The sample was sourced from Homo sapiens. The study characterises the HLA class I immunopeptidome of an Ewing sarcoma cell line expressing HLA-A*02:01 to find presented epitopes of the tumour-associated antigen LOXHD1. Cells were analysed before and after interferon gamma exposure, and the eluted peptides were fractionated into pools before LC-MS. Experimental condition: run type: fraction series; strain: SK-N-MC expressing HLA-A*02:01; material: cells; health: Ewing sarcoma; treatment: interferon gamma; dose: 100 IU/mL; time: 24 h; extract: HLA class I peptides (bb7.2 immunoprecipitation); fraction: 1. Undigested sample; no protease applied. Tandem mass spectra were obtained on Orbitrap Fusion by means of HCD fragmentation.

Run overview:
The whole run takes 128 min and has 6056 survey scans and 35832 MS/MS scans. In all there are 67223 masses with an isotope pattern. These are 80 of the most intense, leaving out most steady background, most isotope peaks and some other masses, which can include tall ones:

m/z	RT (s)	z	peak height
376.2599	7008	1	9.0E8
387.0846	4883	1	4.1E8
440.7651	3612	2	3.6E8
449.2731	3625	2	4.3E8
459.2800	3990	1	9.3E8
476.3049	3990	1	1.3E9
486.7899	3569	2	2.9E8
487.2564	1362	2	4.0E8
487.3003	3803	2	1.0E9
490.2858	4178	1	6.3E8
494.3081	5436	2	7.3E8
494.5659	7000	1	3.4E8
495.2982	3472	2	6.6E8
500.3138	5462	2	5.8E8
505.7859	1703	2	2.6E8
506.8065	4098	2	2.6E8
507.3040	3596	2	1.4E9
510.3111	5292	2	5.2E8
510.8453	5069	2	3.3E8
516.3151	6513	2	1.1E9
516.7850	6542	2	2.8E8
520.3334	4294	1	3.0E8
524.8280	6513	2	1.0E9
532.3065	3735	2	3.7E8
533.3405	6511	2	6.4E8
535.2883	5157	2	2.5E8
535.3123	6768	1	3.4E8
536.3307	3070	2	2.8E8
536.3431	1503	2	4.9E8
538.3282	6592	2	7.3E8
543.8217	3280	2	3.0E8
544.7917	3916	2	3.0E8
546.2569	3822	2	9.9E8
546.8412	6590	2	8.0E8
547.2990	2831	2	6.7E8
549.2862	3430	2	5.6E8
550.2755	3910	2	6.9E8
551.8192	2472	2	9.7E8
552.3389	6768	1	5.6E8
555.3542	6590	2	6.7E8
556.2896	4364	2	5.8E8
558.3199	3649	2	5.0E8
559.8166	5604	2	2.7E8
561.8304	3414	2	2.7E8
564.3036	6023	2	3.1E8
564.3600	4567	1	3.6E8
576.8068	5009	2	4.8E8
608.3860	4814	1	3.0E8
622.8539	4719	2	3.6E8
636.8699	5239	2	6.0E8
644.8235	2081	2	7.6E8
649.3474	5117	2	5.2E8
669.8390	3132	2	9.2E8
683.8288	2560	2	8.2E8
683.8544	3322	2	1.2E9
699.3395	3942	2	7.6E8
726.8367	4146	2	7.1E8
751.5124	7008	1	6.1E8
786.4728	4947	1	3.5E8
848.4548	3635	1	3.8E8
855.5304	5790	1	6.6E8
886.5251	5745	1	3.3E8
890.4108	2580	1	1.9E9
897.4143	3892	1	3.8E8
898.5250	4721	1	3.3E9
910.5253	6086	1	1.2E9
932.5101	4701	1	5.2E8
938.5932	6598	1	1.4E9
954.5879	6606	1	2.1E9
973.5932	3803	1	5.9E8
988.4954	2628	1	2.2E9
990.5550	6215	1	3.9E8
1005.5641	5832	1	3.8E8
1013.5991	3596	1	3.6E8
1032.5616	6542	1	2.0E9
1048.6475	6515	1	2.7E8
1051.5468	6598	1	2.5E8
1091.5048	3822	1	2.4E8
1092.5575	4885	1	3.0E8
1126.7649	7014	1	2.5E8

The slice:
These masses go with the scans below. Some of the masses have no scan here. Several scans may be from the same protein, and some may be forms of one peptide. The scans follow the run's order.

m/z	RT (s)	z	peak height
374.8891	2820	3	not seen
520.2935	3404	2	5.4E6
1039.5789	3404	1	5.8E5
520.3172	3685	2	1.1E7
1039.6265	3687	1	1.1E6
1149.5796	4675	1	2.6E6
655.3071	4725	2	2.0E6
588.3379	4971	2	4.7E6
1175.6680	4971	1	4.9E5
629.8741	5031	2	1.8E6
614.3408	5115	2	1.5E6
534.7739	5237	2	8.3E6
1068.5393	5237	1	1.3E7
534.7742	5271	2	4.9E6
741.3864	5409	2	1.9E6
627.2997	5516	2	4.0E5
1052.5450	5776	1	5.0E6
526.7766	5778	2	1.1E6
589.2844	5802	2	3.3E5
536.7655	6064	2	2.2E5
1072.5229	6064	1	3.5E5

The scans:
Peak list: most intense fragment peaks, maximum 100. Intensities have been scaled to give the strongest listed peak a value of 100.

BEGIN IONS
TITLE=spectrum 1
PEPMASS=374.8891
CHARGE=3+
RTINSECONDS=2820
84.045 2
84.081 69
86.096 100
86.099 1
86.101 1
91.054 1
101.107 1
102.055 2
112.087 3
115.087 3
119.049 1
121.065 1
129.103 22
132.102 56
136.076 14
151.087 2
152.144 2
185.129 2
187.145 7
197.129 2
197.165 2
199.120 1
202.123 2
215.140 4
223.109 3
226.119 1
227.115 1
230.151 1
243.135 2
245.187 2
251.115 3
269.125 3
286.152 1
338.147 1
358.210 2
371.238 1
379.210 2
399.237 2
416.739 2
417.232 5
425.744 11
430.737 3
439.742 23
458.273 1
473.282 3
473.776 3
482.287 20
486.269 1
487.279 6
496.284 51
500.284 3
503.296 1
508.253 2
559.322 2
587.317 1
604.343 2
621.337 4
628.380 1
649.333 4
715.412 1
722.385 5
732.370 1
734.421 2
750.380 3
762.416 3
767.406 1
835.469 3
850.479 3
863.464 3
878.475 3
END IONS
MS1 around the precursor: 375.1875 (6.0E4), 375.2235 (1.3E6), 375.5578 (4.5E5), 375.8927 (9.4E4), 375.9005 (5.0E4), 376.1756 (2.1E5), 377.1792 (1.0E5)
Top candidate: KTLERSYLL (confidence 0.98)
Source protein: Ribonucleoside-diphosphate reductase large subunit (RRM1, P23921)
Peaks accounted for:
y1 132.102
y2 245.187
b2 230.151
b5 628.380
b6 715.412
b6++ 358.210
b7 878.475
b7++ 439.742
b8++ 496.284
y6-H2O 762.416
b7-H2O++ 430.737
b8-H2O++ 487.279
a1 101.107
a7 850.479
internal-TL-CO 187.145
internal-TL-H2O 197.129
internal-TL 215.140
internal-LE 243.135
internal-ER 286.152
internal-LER 399.237
internal-LERS 486.269
internal-TLER 500.284
imm E-H2O 84.045
imm K-NH3 84.081
imm L/I 86.096
imm E 102.055
imm R-NH3 112.087
imm Y 136.076

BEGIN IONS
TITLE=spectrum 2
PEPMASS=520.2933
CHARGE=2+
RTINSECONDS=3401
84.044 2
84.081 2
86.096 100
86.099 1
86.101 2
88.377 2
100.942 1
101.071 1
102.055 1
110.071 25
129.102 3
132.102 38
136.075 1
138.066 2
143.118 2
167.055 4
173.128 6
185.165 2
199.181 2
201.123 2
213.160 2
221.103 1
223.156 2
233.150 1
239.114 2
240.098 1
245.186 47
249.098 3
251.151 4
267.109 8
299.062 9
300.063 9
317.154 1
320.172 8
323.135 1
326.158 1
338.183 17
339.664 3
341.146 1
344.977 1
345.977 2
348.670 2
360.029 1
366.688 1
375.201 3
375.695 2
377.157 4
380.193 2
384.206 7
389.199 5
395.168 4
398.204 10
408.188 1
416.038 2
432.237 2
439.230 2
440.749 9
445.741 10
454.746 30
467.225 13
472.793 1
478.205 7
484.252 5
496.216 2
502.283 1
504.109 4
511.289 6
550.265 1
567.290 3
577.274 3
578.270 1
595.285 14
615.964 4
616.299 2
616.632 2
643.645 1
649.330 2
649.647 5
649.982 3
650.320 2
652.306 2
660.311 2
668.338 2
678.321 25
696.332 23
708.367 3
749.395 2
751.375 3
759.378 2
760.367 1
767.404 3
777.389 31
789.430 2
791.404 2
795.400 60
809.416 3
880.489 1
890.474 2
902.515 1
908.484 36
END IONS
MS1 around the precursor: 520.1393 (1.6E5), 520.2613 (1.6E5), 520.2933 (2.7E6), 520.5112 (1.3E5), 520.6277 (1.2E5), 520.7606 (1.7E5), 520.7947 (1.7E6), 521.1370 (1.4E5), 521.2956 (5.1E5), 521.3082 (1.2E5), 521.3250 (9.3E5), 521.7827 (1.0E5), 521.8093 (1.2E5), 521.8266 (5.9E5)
Top candidate: SLHEQTVLL (confidence 0.90)
Peaks accounted for:
y1 132.102
y2 245.186
b2 201.123
b3 338.183
b4 467.225
b5 595.285
b6 696.332
b6++ 348.670
b7 795.400
b7++ 398.204
b8 908.484
b8++ 454.746
b3-H2O 320.172
b5-H2O 577.274
b6-H2O 678.321
b6-H2O++ 339.664
b7-H2O 777.389
b7-H2O++ 389.199
b8-H2O 890.474
b8-H2O++ 445.741
a2 173.128
a4 439.230
a5 567.290
a6 668.338
a7 767.404
a8 880.489
precursor-H2O++ 511.289
internal-VL-CO 185.165
internal-VL 213.160
internal-LH-CO 223.156
internal-HE-CO 239.114
internal-HE-H2O 249.098
internal-LH 251.151
internal-HE 267.109
internal-HEQ-H2O 377.157
internal-LHE 380.193
internal-HEQ 395.168
internal-HEQT 496.216
imm E-H2O 84.044
imm L/I 86.096
imm Q 101.071
imm E 102.055
imm H 110.071

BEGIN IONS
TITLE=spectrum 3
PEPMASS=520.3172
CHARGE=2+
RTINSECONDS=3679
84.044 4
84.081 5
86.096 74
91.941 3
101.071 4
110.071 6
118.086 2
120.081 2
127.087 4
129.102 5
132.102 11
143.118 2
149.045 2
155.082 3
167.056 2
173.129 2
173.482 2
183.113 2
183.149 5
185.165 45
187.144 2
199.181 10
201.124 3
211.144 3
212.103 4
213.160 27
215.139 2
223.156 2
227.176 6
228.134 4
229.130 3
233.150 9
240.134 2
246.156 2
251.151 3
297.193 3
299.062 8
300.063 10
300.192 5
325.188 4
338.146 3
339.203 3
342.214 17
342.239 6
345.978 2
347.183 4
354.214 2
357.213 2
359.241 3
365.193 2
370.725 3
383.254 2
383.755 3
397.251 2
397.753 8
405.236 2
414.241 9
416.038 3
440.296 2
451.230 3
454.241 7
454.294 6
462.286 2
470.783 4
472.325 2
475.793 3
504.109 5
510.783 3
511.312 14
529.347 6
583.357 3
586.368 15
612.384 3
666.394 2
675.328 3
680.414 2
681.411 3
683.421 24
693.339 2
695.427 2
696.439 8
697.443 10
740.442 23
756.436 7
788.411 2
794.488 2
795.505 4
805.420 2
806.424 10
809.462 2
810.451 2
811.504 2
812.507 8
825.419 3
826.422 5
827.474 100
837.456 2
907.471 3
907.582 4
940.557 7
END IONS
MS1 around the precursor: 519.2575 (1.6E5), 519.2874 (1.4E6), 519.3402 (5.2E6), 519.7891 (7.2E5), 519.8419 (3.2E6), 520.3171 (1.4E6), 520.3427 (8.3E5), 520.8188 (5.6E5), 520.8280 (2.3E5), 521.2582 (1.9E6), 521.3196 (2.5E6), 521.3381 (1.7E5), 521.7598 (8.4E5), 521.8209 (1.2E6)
Top candidate: VLSGPGGLLRA (confidence 0.99)
Source protein: Anthrax toxin receptor 2 (ANTXR2, P58335)
Peaks accounted for:
y2 246.156
y3 359.241
y4 472.325
y5 529.347
y6 586.368
y7 683.421
y7++ 342.214
y8 740.442
y8++ 370.725
y9 827.474
y9++ 414.241
y10 940.557
y10++ 470.783
b2 213.160
b3 300.192
b4 357.213
b10++ 475.793
y2-NH3 229.130
y7-NH3 666.394
y9-H2O 809.462
y9-NH3 810.451
y9-H2O++ 405.236
b4-H2O 339.203
a2 185.165
precursor-H2O++ 511.312
internal-GP-CO 127.087
internal-GP 155.082
internal-LS-CO 173.129
internal-LS-H2O 183.113
internal-LL-CO 199.181
internal-LS 201.124
internal-GPG 212.103
internal-LL 227.176
internal-GGL 228.134
internal-PGGL 325.188
internal-GLLR 440.296
imm L/I 86.096

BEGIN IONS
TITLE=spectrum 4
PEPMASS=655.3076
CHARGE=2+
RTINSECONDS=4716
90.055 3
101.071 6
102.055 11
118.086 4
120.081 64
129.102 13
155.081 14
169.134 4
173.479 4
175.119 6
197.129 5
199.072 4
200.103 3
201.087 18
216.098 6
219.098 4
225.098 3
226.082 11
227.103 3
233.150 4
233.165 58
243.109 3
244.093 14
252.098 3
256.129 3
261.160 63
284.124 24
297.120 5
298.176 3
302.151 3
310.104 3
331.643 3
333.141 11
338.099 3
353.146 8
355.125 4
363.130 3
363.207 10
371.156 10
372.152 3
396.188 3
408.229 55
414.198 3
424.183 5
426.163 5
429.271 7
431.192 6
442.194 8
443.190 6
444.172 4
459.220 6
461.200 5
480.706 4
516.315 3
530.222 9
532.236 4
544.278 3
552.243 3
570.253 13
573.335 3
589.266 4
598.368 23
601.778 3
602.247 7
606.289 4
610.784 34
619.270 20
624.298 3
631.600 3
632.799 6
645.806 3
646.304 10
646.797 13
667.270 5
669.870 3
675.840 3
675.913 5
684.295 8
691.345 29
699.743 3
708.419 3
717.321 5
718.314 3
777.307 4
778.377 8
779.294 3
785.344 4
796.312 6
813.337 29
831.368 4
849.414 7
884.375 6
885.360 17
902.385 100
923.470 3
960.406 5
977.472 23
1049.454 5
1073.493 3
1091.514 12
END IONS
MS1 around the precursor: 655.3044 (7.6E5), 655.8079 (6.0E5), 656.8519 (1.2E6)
Top candidate: FLFPGESAQNEA (confidence 0.99)
Source protein: Membrane progestin receptor gamma (PAQR5, Q9NXK6)
Peaks accounted for:
y1 90.055
y2 219.098
y3 333.141
y4 461.200
y5 532.236
y6 619.270
y9 902.385
y10 1049.454
b2 261.160
b3 408.229
b6 691.345
b7 778.377
b8 849.414
b9 977.472
b10 1091.514
y2-H2O 201.087
y4-H2O 443.190
y4-NH3 444.172
y6-NH3 602.247
y9-H2O 884.375
y9-NH3 885.360
a2 233.165
precursor-H2O++ 646.304
precursor-NH3++ 646.797
internal-PG 155.081
internal-AQ 200.103
internal-NE-CO 216.098
internal-NE-H2O 226.082
internal-QN 243.109
internal-NE 244.093
internal-PGE 284.124
internal-FPG 302.151
internal-PGES 371.156
internal-QNE 372.152
internal-FPGE 431.192
internal-PGESA 442.194
internal-PGESAQ 570.253
imm Q 101.071
imm E 102.055
imm F 120.081

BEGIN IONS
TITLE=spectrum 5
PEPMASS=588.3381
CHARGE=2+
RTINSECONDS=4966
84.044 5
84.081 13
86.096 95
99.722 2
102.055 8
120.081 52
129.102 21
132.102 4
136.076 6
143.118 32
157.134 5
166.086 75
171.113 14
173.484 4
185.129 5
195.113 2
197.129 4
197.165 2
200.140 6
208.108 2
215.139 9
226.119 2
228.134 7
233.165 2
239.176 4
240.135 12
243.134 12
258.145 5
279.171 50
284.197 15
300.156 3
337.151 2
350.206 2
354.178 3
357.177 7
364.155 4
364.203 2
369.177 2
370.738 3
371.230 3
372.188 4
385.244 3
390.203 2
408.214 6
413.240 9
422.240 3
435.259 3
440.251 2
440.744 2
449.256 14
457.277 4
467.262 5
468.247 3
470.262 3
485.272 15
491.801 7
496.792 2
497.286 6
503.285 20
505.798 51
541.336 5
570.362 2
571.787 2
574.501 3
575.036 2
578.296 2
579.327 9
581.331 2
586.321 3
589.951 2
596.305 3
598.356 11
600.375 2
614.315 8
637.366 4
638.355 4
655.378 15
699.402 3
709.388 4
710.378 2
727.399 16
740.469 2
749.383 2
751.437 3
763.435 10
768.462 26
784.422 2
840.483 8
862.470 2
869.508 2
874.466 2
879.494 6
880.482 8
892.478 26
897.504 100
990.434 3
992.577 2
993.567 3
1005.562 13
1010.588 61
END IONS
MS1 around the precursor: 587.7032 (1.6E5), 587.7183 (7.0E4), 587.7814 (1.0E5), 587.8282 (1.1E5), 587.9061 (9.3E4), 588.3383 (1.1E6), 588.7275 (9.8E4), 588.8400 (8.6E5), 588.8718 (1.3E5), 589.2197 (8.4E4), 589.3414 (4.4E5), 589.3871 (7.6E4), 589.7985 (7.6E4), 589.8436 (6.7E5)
Top candidate: GLIEKNIELF (confidence 0.99)
Source protein: DNA (cytosine-5)-methyltransferase 1 (DNMT1, P26358)
Peaks accounted for:
y1 166.086
y2 279.171
y3 408.214
y6 763.435
y7 892.478
y8 1005.562
y8++ 503.285
b2 171.113
b3 284.197
b4 413.240
b5 541.336
b6 655.378
b7 768.462
b8 897.504
b8++ 449.256
b9 1010.588
b9++ 505.798
y3-H2O 390.203
y7-H2O 874.466
b6-H2O 637.366
b6-NH3 638.355
b7-NH3 751.437
b8-H2O 879.494
b8-NH3 880.482
b8-H2O++ 440.251
b8-NH3++ 440.744
b9-H2O 992.577
b9-NH3 993.567
b9-H2O++ 496.792
b9-NH3++ 497.286
a2 143.118
a4 385.244
a7 740.469
a8 869.508
precursor-H2O++ 579.327
internal-NI-CO 200.140
internal-IE-CO 215.139
internal-NI 228.134
internal-EK-H2O 240.135
internal-IE 243.134
internal-EK 258.145
internal-EKN-H2O 354.178
internal-NIE 357.177
internal-IEK 371.230
internal-EKN 372.188
internal-NIEL 470.262
internal-IEKN 485.272
imm E-H2O 84.044
imm K-NH3 84.081
imm L/I 86.096
imm E 102.055
imm F 120.081

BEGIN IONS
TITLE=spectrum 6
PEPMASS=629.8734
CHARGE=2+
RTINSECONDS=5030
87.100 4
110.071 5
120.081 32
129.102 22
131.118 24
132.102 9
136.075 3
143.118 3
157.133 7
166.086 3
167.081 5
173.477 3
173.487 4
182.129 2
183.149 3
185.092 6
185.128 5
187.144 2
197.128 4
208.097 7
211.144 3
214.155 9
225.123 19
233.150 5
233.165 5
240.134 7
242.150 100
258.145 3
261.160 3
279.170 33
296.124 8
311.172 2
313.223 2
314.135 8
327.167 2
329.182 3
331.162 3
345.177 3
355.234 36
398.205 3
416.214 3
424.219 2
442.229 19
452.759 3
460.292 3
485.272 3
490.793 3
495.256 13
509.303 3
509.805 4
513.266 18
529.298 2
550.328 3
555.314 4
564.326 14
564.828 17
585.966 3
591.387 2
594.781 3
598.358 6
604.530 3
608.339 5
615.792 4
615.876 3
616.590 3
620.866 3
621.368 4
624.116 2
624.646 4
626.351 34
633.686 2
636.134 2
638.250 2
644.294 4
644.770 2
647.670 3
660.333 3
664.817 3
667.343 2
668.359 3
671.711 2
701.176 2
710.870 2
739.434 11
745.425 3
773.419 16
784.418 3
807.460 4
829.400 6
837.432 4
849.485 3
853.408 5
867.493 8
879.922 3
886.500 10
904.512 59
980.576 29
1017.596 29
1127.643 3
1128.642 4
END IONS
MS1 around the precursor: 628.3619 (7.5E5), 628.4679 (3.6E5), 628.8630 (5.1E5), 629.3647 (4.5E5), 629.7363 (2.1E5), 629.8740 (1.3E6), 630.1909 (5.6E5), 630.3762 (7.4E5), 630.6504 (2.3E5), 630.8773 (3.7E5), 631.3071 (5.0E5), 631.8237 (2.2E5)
Top candidate: IQLPSEKAIFL (confidence 0.99)
Source protein: Gamma-aminobutyric acid receptor-associated protein-like 2 (GABARAPL2, P60520)
Peaks accounted for:
y1 132.102
y2 279.170
y5 591.387
y7 807.460
y8 904.512
y8++ 452.759
y9 1017.596
y9++ 509.303
b2 242.150
b3 355.234
b6 668.359
b8 867.493
b9 980.576
b9++ 490.793
b10 1127.643
b10++ 564.326
y2-H2O 261.160
y8-H2O 886.500
b2-NH3 225.123
b8-H2O 849.485
a2 214.155
precursor-H2O++ 620.866
internal-AI-CO 157.133
internal-PS-H2O 167.081
internal-LP-CO 183.149
internal-PS 185.092
internal-AI 185.128
internal-LP 211.144
internal-EK-H2O 240.134
internal-EK 258.145
internal-PSE-H2O 296.124
internal-EKA-H2O 311.172
internal-KAI 313.223
internal-PSE 314.135
internal-SEK-H2O 327.167
internal-EKA 329.182
internal-SEK 345.177
internal-SEKA 416.214
internal-PSEK 442.229
internal-KAIF 460.292
internal-PSEKA 513.266
internal-PSEKAI 626.351
imm F 120.081
y9++ M+1 509.805
b10++ M+1 564.828
precursor-H2O++ M+1 621.368
b10 M+1 1128.642

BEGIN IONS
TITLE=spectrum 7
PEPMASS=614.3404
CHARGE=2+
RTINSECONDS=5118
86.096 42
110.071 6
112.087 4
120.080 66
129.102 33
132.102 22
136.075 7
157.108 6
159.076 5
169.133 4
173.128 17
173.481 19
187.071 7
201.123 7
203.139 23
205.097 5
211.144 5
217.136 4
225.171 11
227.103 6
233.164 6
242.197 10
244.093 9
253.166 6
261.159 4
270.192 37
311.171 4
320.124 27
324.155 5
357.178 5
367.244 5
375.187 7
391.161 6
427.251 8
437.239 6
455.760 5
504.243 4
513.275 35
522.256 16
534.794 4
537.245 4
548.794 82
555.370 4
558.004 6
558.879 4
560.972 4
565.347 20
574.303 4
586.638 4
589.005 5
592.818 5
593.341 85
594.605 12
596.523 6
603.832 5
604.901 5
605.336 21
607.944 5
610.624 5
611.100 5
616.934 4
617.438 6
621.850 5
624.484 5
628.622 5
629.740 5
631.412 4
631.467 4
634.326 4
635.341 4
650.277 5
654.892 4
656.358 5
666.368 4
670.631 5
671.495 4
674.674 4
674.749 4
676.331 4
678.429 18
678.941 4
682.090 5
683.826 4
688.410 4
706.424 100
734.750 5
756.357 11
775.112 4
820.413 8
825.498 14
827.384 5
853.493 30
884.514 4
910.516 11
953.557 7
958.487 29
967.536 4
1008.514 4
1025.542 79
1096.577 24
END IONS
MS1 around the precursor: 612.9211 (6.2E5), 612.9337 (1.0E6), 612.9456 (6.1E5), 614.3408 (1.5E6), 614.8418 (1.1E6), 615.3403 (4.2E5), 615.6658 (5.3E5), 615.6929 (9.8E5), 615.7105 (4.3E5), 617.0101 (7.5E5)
Top candidate: RLPPEIFGDAL (confidence 0.99)
Source protein: Bromodomain adjacent to zinc finger domain protein 1A (BAZ1A, Q9NRL2)
Peaks accounted for:
y1 132.102
y2 203.139
y4 375.187
y5 522.256
y6 635.341
y9 958.487
b2 270.192
b3 367.244
b5 593.341
b6 706.424
b7 853.493
b7++ 427.251
b8 910.516
b8++ 455.760
b9 1025.542
b9++ 513.275
b10 1096.577
b10++ 548.794
y4-H2O 357.178
y5-H2O 504.243
b2-NH3 253.166
b6-H2O 688.410
b9-NH3 1008.514
a2 242.197
a5 565.347
a6 678.429
a7 825.498
precursor-H2O++ 605.336
internal-DA-CO 159.076
internal-DA 187.071
internal-FG 205.097
internal-LP 211.144
internal-PE 227.103
internal-IF-CO 233.164
internal-GDA 244.093
internal-IF 261.159
internal-FGD 320.124
internal-PPE 324.155
internal-FGDA 391.161
internal-LPPE 437.239
imm L/I 86.096
imm R-NH3 112.087
imm F 120.080

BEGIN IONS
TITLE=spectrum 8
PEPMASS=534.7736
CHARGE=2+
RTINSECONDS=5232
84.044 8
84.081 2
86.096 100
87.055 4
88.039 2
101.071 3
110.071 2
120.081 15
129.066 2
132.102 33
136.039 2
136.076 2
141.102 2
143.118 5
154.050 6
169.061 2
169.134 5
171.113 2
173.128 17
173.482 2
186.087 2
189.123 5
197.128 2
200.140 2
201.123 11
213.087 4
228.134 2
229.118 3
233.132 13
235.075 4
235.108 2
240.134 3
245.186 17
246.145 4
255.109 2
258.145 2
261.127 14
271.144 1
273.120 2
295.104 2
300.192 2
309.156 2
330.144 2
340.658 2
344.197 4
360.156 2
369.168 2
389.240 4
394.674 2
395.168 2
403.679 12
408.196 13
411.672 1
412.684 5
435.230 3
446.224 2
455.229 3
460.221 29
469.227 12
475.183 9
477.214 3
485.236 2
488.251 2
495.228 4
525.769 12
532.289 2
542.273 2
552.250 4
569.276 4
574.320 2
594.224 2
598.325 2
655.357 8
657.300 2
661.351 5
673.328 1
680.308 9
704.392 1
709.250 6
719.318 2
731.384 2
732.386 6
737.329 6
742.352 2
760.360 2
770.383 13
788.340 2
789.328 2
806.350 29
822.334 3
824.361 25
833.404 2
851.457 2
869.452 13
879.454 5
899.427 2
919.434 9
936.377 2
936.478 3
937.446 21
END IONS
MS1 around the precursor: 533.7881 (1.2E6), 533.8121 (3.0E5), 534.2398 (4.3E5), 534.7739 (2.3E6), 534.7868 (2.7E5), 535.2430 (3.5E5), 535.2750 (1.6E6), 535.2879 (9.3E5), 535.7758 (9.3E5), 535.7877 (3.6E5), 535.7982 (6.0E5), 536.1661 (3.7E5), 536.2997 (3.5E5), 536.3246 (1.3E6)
Top candidate: M[+15.9949]LFSGQGSLL (confidence 0.99)
Source protein: Transmembrane protein 33 (TMEM33, P57088)
Peaks accounted for:
y1 132.102
y2 245.186
y4 389.240
y6 574.320
y7 661.351
b2 261.127
b3 408.196
b4 495.228
b5 552.250
b6 680.308
b7 737.329
b8 824.361
b9 937.446
b2-CH4SO 197.128
b3-CH4SO 344.197
b4-H2O 477.214
b5-CH4SO 488.251
b7-CH4SO 673.328
b7-H2O 719.318
b8-CH4SO 760.360
b8-H2O 806.350
b9-H2O 919.434
a2 233.132
precursor-H2O++ 525.769
internal-SL-CO 173.128
internal-GQ 186.087
internal-SL 201.123
internal-FS 235.108
internal-GSL-H2O 240.134
internal-SGQ-H2O 255.109
internal-GSL 258.145
internal-SGQ 273.120
imm Q-NH3 84.044
imm L/I 86.096
imm Q 101.071
imm F 120.081
Apparently also in the isolation window: SM[+15.9949]PDFDLNL, 2+, precursor 534.24. Ions: b2 235.075, y2 246.145, b5 594.224, b6 709.250, b7 822.334, y7 833.404, b8 936.377

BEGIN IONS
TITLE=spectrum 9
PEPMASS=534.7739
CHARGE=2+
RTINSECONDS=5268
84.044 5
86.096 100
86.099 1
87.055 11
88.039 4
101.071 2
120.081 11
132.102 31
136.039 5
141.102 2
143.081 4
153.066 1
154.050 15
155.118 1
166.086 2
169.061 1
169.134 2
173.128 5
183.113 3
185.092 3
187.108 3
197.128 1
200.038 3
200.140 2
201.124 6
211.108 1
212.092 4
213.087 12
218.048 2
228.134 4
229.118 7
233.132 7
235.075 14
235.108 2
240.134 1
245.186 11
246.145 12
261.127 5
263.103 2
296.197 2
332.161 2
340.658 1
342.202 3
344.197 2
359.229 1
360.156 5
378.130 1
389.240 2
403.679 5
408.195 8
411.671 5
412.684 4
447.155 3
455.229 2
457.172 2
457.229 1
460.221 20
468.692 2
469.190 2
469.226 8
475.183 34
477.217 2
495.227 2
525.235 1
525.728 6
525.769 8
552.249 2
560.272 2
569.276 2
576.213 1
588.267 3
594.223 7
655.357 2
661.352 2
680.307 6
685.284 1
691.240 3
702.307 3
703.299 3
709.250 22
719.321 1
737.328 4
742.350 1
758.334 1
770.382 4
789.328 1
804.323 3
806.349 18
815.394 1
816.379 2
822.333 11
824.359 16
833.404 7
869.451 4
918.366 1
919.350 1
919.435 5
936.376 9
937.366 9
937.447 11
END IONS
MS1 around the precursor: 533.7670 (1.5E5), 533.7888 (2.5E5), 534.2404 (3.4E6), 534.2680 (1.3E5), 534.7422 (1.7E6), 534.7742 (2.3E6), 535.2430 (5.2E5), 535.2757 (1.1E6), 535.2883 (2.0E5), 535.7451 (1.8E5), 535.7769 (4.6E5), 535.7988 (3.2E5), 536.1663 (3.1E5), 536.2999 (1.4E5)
Same precursor as scan 8. The peaks in common include scan 8's b6, b7, b8, b9, y1, y2, y4 and y7.
Top candidate: M[+15.9949]LFSGQGSLL (confidence 0.99)
Source protein: Transmembrane protein 33 (TMEM33, P57088)
Peaks accounted for:
y1 132.102
y2 245.186
y4 389.240
y7 661.352
b2 261.127
b3 408.195
b4 495.227
b5 552.249
b6 680.307
b7 737.328
b8 824.359
b9 937.447
b2-CH4SO 197.128
b3-CH4SO 344.197
b4-H2O 477.217
b7-H2O 719.321
b8-H2O 806.349
b9-H2O 919.435
a2 233.132
precursor-H2O++ 525.769
internal-SL-CO 173.128
internal-SL-H2O 183.113
internal-SL 201.124
internal-FS 235.108
imm Q-NH3 84.044
imm L/I 86.096
imm Q 101.071
imm F 120.081
Apparently also in the isolation window: SM[+15.9949]PDFDLNL, 2+, precursor 534.24. Ions: b2 235.075, y2 246.145, y3 359.229, b4 447.155, b5 594.223, b6 709.250, b7 822.333, y7 833.404, b8 936.376

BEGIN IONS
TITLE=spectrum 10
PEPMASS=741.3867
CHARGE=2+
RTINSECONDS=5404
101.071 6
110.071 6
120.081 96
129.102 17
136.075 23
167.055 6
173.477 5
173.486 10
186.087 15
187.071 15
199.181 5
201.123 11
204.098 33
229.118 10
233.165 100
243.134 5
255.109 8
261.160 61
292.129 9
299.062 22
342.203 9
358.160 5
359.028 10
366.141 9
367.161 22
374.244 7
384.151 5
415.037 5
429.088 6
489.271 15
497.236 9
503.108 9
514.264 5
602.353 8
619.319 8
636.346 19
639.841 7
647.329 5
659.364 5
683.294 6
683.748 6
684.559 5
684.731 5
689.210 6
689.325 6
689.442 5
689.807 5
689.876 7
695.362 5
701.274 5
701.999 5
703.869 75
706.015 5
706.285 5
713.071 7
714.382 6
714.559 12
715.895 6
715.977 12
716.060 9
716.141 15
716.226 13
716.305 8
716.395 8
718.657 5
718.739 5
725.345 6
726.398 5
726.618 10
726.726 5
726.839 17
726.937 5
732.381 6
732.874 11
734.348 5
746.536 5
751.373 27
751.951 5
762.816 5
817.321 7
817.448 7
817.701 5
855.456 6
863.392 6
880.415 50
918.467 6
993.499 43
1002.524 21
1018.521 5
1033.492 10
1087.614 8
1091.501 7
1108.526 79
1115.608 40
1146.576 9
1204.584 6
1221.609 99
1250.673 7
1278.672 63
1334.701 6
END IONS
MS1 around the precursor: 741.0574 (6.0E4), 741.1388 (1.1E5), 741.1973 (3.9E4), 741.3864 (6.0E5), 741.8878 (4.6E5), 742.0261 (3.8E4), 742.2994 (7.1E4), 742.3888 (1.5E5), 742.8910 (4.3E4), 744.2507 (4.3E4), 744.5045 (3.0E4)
Top candidate: FLLDIEDRIYQG (confidence 0.99)
Source protein: Bromodomain adjacent to zinc finger domain protein 1A (BAZ1A, Q9NRL2)
Peaks accounted for:
y2 204.098
y3 367.161
y5 636.346
y6 751.373
y7 880.415
y8 993.499
y9 1108.526
y10 1221.609
y11 1334.701
b2 261.160
b3 374.244
b4 489.271
b5 602.353
b8 1002.524
b9 1115.608
b10 1278.672
b10++ 639.841
b11++ 703.869
y2-H2O 186.087
y2-NH3 187.071
y5-NH3 619.319
y6-NH3 734.348
y7-NH3 863.392
y9-NH3 1091.501
y10-NH3 1204.584
b11-NH3++ 695.362
a2 233.165
a9 1087.614
a10 1250.673
precursor-H2O++ 732.381
precursor-NH3++ 732.874
internal-LD-CO 201.123
internal-LD 229.118
internal-IE 243.134
internal-YQ 292.129
internal-LLD 342.203
internal-DIE 358.160
internal-IEDR 514.264
imm Q 101.071
imm F 120.081
imm Y 136.075

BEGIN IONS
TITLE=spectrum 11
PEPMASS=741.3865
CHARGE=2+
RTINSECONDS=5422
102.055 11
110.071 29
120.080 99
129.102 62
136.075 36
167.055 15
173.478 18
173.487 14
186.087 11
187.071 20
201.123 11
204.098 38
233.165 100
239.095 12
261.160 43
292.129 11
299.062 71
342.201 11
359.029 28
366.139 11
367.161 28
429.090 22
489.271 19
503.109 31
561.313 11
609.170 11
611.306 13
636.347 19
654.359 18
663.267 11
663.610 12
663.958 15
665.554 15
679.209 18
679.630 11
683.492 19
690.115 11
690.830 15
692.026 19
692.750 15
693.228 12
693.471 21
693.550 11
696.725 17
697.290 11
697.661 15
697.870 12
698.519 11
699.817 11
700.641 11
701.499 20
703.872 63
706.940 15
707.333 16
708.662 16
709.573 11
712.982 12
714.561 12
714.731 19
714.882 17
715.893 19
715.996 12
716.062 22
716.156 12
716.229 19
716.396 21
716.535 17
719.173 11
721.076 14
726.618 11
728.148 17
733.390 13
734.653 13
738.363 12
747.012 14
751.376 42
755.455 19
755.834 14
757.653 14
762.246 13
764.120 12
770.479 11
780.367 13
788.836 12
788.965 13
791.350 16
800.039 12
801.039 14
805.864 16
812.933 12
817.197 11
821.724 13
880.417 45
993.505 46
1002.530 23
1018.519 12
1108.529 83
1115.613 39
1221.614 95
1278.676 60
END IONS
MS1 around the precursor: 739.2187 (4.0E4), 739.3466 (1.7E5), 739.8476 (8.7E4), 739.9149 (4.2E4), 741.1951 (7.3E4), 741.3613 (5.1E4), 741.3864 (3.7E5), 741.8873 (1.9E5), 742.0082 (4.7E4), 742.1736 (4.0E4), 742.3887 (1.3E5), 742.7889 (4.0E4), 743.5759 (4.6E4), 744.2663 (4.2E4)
The same precursor as scan 10 and at about the same time. Shared peaks include scan 10's y2, y3, y5, y6, y7, y8, y9 and y10.
Top candidate: FLLDIEDRIYQG (confidence 0.99)
Source protein: Bromodomain adjacent to zinc finger domain protein 1A (BAZ1A, Q9NRL2)
Peaks accounted for:
y2 204.098
y3 367.161
y5 636.347
y6 751.376
y7 880.417
y8 993.505
y9 1108.529
y10 1221.614
y10++ 611.306
b2 261.160
b4 489.271
b8 1002.530
b9 1115.613
b10 1278.676
b11++ 703.872
y2-H2O 186.087
y2-NH3 187.071
a2 233.165
internal-YQ 292.129
internal-LLD 342.201
internal-RIYQ 561.313
imm E 102.055
imm F 120.080
imm Y 136.075

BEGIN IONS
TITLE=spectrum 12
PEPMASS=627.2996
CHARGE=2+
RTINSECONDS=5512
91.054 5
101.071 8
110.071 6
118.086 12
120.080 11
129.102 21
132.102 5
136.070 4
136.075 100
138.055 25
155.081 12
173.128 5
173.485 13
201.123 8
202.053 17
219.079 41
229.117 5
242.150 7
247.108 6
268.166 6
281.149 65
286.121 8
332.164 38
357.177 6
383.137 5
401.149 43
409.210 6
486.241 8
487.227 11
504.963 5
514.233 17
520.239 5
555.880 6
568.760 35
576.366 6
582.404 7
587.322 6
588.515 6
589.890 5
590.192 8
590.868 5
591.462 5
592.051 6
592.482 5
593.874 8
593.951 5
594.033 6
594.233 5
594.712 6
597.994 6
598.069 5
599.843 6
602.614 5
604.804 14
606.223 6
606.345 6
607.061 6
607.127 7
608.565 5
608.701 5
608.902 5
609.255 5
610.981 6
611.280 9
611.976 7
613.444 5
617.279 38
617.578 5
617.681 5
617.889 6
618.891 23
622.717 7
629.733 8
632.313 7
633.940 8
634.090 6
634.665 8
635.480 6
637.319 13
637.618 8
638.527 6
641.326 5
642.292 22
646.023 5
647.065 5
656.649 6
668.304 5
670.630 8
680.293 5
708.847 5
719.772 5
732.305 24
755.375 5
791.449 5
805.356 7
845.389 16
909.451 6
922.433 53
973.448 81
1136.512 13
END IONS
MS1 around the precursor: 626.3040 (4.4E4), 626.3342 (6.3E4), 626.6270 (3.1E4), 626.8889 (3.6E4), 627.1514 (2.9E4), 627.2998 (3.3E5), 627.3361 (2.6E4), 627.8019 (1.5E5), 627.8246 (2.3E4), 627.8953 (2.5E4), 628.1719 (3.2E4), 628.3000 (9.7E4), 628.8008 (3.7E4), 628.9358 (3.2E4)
Top candidate: AM[+15.9949]LPGMDLQYV (confidence 0.99)
Source protein: Protein O-linked-mannose beta-1,4-N-acetylglucosaminyltransferase 2 (POMGNT2, Q8NAT1)
Peaks accounted for:
y1 118.086
y2 281.149
y3 409.210
y5 637.319
y8 922.433
b2 219.079
b3 332.164
b5 486.241
b6 617.279
b7 732.305
b8 845.389
b9 973.448
b10 1136.512
b2-CH4SO 155.081
b3-CH4SO 268.166
b7-CH4SO 668.304
b9-CH4SO 909.451
internal-DL-CO 201.123
internal-DL 229.117
internal-LQ 242.150
internal-PGM 286.121
internal-DLQ 357.177
internal-PGMD 401.149
internal-PGMDL 514.233
internal-DLQY 520.239
internal-PGMDLQ 642.292
imm Q 101.071
imm Y 136.075

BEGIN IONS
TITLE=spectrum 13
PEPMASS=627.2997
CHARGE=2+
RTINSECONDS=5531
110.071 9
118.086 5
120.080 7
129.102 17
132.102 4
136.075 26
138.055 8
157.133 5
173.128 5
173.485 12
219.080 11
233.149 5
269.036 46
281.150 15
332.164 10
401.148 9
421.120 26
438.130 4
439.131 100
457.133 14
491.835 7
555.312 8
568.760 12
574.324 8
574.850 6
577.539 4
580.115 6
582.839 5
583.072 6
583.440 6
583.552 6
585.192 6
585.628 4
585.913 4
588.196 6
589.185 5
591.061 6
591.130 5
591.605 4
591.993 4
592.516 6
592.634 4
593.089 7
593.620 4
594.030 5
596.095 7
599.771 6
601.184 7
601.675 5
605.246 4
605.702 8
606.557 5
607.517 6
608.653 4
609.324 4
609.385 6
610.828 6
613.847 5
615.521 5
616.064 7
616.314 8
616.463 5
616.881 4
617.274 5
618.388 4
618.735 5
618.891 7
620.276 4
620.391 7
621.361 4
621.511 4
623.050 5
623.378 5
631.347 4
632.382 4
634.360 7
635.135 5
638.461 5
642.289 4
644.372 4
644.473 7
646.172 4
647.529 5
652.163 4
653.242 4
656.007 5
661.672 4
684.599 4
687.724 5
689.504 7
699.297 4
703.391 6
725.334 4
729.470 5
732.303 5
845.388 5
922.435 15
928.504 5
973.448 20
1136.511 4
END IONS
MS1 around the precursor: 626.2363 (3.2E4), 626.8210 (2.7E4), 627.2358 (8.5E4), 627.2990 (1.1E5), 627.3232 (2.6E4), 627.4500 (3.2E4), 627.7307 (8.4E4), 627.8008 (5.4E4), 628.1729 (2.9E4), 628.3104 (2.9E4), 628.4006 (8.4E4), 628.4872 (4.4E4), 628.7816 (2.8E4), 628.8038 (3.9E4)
Same precursor as scan 12 and at about the same time. The peaks in common include that scan's b6, b7, b8, b9, b10, y1, y2 and y8.
Top candidate: AM[+15.9949]LPGMDLQYV (confidence 0.99)
Source protein: Protein O-linked-mannose beta-1,4-N-acetylglucosaminyltransferase 2 (POMGNT2, Q8NAT1)
Peaks accounted for:
y1 118.086
y2 281.150
y8 922.435
b2 219.080
b3 332.164
b6 617.274
b7 732.303
b8 845.388
b9 973.448
b10 1136.511
imm Y 136.075

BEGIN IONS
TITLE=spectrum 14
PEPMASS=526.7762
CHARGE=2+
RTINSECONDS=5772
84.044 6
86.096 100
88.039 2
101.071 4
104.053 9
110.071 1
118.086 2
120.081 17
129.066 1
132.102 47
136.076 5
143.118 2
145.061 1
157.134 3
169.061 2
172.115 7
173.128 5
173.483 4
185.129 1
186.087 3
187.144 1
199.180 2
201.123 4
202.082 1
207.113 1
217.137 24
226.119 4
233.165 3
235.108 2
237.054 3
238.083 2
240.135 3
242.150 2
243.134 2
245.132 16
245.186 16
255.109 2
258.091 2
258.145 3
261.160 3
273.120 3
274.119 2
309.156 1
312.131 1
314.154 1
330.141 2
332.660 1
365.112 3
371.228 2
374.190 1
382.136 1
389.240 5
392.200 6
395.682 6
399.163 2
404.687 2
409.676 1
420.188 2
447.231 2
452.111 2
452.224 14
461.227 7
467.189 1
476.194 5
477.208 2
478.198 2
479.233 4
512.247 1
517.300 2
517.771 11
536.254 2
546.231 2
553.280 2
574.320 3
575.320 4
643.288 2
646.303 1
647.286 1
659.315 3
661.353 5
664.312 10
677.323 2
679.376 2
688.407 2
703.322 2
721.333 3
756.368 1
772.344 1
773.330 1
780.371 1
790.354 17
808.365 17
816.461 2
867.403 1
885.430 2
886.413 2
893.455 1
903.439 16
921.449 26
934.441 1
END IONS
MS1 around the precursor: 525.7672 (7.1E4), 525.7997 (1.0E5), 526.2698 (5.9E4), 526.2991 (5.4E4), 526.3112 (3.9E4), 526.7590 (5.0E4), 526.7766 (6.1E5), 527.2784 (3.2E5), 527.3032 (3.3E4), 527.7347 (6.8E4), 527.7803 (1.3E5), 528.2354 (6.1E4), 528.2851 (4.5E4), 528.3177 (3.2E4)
Relative to scan 8, the neutral mass is about 15.99 Da lighter. The peaks in common include scan 8's y1, y2, y4, y6 and y7. Shifted by that mass: scan 8's b2 to 245.132, b3 to 392.200, b4 to 479.233, b5 to 536.254, b6 to 664.312.
Top candidate: MLFSGQGSLL (confidence 0.99)
Source protein: Transmembrane protein 33 (TMEM33, P57088)
Peaks accounted for:
y1 132.102
y2 245.186
y4 389.240
y5 517.300
y6 574.320
y7 661.353
b2 245.132
b3 392.200
b4 479.233
b5 536.254
b6 664.312
b7 721.333
b8 808.365
b9 921.449
y4-H2O 371.228
b3-H2O 374.190
b6-H2O 646.303
b6-NH3 647.286
b7-H2O 703.322
b8-H2O 790.354
b9-H2O 903.439
a2 217.137
a8 780.371
a9 893.455
precursor-H2O++ 517.771
internal-SG 145.061
internal-SL-CO 173.128
internal-GQ 186.087
internal-SL 201.123
internal-FS-CO 207.113
internal-LF-CO 233.165
internal-FS 235.108
internal-GSL-H2O 240.135
internal-SGQ-H2O 255.109
internal-GSL 258.145
internal-LF 261.160
internal-SGQ 273.120
internal-SGQG 330.141
internal-FSGQ 420.188
imm Q-NH3 84.044
imm L/I 86.096
imm Q 101.071
imm M 104.053
imm F 120.081

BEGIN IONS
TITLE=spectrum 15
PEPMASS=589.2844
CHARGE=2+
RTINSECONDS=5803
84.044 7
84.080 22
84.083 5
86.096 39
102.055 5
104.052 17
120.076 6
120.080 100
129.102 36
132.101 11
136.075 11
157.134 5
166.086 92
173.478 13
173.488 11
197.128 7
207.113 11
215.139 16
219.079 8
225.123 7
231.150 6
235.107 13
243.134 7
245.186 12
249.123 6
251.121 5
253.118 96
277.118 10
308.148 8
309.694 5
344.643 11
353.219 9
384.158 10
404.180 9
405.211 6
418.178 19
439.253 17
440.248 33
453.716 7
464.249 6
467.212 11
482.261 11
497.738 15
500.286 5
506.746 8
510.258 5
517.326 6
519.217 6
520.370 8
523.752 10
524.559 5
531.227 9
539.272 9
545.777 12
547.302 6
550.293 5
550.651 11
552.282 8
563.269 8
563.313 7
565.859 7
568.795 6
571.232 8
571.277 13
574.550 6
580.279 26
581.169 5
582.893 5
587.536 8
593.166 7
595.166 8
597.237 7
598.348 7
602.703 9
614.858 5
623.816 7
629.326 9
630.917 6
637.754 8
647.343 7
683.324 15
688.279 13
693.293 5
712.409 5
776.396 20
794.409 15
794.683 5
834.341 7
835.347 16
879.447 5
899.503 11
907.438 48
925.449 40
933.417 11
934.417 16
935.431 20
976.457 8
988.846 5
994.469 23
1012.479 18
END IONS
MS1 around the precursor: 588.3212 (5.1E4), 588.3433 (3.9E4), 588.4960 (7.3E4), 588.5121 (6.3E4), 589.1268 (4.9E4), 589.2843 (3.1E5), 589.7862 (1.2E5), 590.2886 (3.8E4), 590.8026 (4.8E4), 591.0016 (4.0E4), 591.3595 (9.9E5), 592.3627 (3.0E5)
Top candidate: ELKEFFMSF (confidence 0.99)
Source protein: Ras GTPase-activating protein-binding protein 2 (G3BP2, Q9UN86)
Peaks accounted for:
y1 166.086
y2 253.118
y3 384.158
y4 531.227
y7 935.431
b2 243.134
b5 647.343
b6 794.409
b7 925.449
b8 1012.479
b8++ 506.746
y2-H2O 235.107
b2-H2O 225.123
b3-H2O 353.219
b4-H2O 482.261
b5-H2O 629.326
b6-H2O 776.396
b7-H2O 907.438
b8-H2O 994.469
b8-H2O++ 497.738
a1 102.055
a2 215.139
precursor-H2O++ 580.279
internal-MS 219.079
internal-EF-CO 249.123
internal-EF 277.118
internal-KEF 405.211
internal-KEFF 552.282
imm E-H2O 84.044
imm K-NH3 84.080
imm L/I 86.096
imm M 104.052
imm F 120.080

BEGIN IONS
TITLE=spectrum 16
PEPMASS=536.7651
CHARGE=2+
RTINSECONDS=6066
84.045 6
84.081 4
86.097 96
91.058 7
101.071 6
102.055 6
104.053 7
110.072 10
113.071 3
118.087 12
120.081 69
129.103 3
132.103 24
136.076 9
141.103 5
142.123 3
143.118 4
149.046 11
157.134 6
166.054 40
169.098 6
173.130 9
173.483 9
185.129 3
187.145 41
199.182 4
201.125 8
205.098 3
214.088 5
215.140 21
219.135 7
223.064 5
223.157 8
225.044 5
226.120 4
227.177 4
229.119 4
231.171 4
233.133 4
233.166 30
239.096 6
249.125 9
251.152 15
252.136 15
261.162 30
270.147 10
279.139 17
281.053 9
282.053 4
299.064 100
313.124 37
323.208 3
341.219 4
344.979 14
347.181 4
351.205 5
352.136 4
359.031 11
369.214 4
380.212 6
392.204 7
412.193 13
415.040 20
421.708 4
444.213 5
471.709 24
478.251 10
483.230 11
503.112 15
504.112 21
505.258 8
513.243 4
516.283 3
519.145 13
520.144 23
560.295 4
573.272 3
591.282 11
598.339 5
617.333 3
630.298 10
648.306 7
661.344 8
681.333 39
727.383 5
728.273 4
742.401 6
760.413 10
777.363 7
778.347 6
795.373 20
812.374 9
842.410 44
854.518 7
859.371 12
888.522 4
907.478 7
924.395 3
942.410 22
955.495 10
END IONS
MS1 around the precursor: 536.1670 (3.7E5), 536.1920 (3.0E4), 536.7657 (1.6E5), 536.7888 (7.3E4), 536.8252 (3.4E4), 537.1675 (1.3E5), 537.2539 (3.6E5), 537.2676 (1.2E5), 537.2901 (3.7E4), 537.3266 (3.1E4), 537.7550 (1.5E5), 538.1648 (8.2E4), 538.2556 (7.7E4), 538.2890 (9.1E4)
Top candidate: FLMPATVFM[+15.9949] (confidence 0.99)
Source protein: Transmembrane protein 33 (TMEM33, P57088)
Peaks accounted for:
y1 166.054
y2 313.124
y3 412.193
y4 513.243
y6 681.333
y7 812.374
b2 261.162
b3 392.204
b5 560.295
b6 661.344
b7 760.413
b8 907.478
y1-CH4SO 102.055
y2-CH4SO 249.125
y6-CH4SO 617.333
b7-H2O 742.401
a2 233.166
internal-PAT-H2O 252.136
internal-PAT 270.147
internal-PATV 369.214
internal-PATVF 516.283
imm L/I 86.097
imm M 104.053
imm F 120.081
Apparently also in the isolation window: TLNDFGFM[+15.9949]I, 2+, precursor 537.25. Ions: y1 132.103, b2 215.140, y2 279.139, b4 444.213, y4 483.230, b5 591.282, y5 630.298, b6 648.306, b7 795.373, y7 859.371, b8 942.410

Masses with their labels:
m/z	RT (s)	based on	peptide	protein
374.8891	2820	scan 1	KTLERSYLL	RRM1
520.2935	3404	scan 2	SLHEQTVLL	-
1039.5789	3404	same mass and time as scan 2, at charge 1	SLHEQTVLL	-
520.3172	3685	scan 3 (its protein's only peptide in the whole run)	VLSGPGGLLRA	ANTXR2 (rests on one peptide)
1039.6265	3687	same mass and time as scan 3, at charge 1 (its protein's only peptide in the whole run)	VLSGPGGLLRA	ANTXR2 (rests on one peptide)
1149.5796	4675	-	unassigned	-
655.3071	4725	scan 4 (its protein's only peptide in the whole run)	FLFPGESAQNEA	PAQR5 (rests on one peptide)
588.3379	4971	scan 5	GLIEKNIELF	DNMT1
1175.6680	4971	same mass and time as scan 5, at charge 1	GLIEKNIELF	DNMT1
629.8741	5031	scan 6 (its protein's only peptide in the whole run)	IQLPSEKAIFL	GABARAPL2 (rests on one peptide)
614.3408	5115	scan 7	RLPPEIFGDAL	BAZ1A
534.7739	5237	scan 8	M[+15.9949]LFSGQGSLL	TMEM33
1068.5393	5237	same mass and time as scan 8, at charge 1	M[+15.9949]LFSGQGSLL	TMEM33
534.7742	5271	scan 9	M[+15.9949]LFSGQGSLL	TMEM33
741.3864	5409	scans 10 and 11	FLLDIEDRIYQG	BAZ1A
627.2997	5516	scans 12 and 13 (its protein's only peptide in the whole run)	AM[+15.9949]LPGMDLQYV	POMGNT2 (rests on one peptide)
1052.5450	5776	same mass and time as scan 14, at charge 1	MLFSGQGSLL	TMEM33
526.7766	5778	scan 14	MLFSGQGSLL	TMEM33
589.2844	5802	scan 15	ELKEFFMSF	G3BP2
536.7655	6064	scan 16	FLMPATVFM[+15.9949]	TMEM33
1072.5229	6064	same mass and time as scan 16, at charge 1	FLMPATVFM[+15.9949]	TMEM33

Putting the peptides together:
- Scans 7, 10 and 11: 2 peptides of Bromodomain adjacent to zinc finger domain protein 1A (BAZ1A, Q9NRL2). These scans cover residues 419-429 and 982-993 of its 1556 residues.
- Scans 8, 9, 14 and 16: 2 peptides of Transmembrane protein 33 (TMEM33, P57088). These scans cover residues 166-183 of its 247 residues.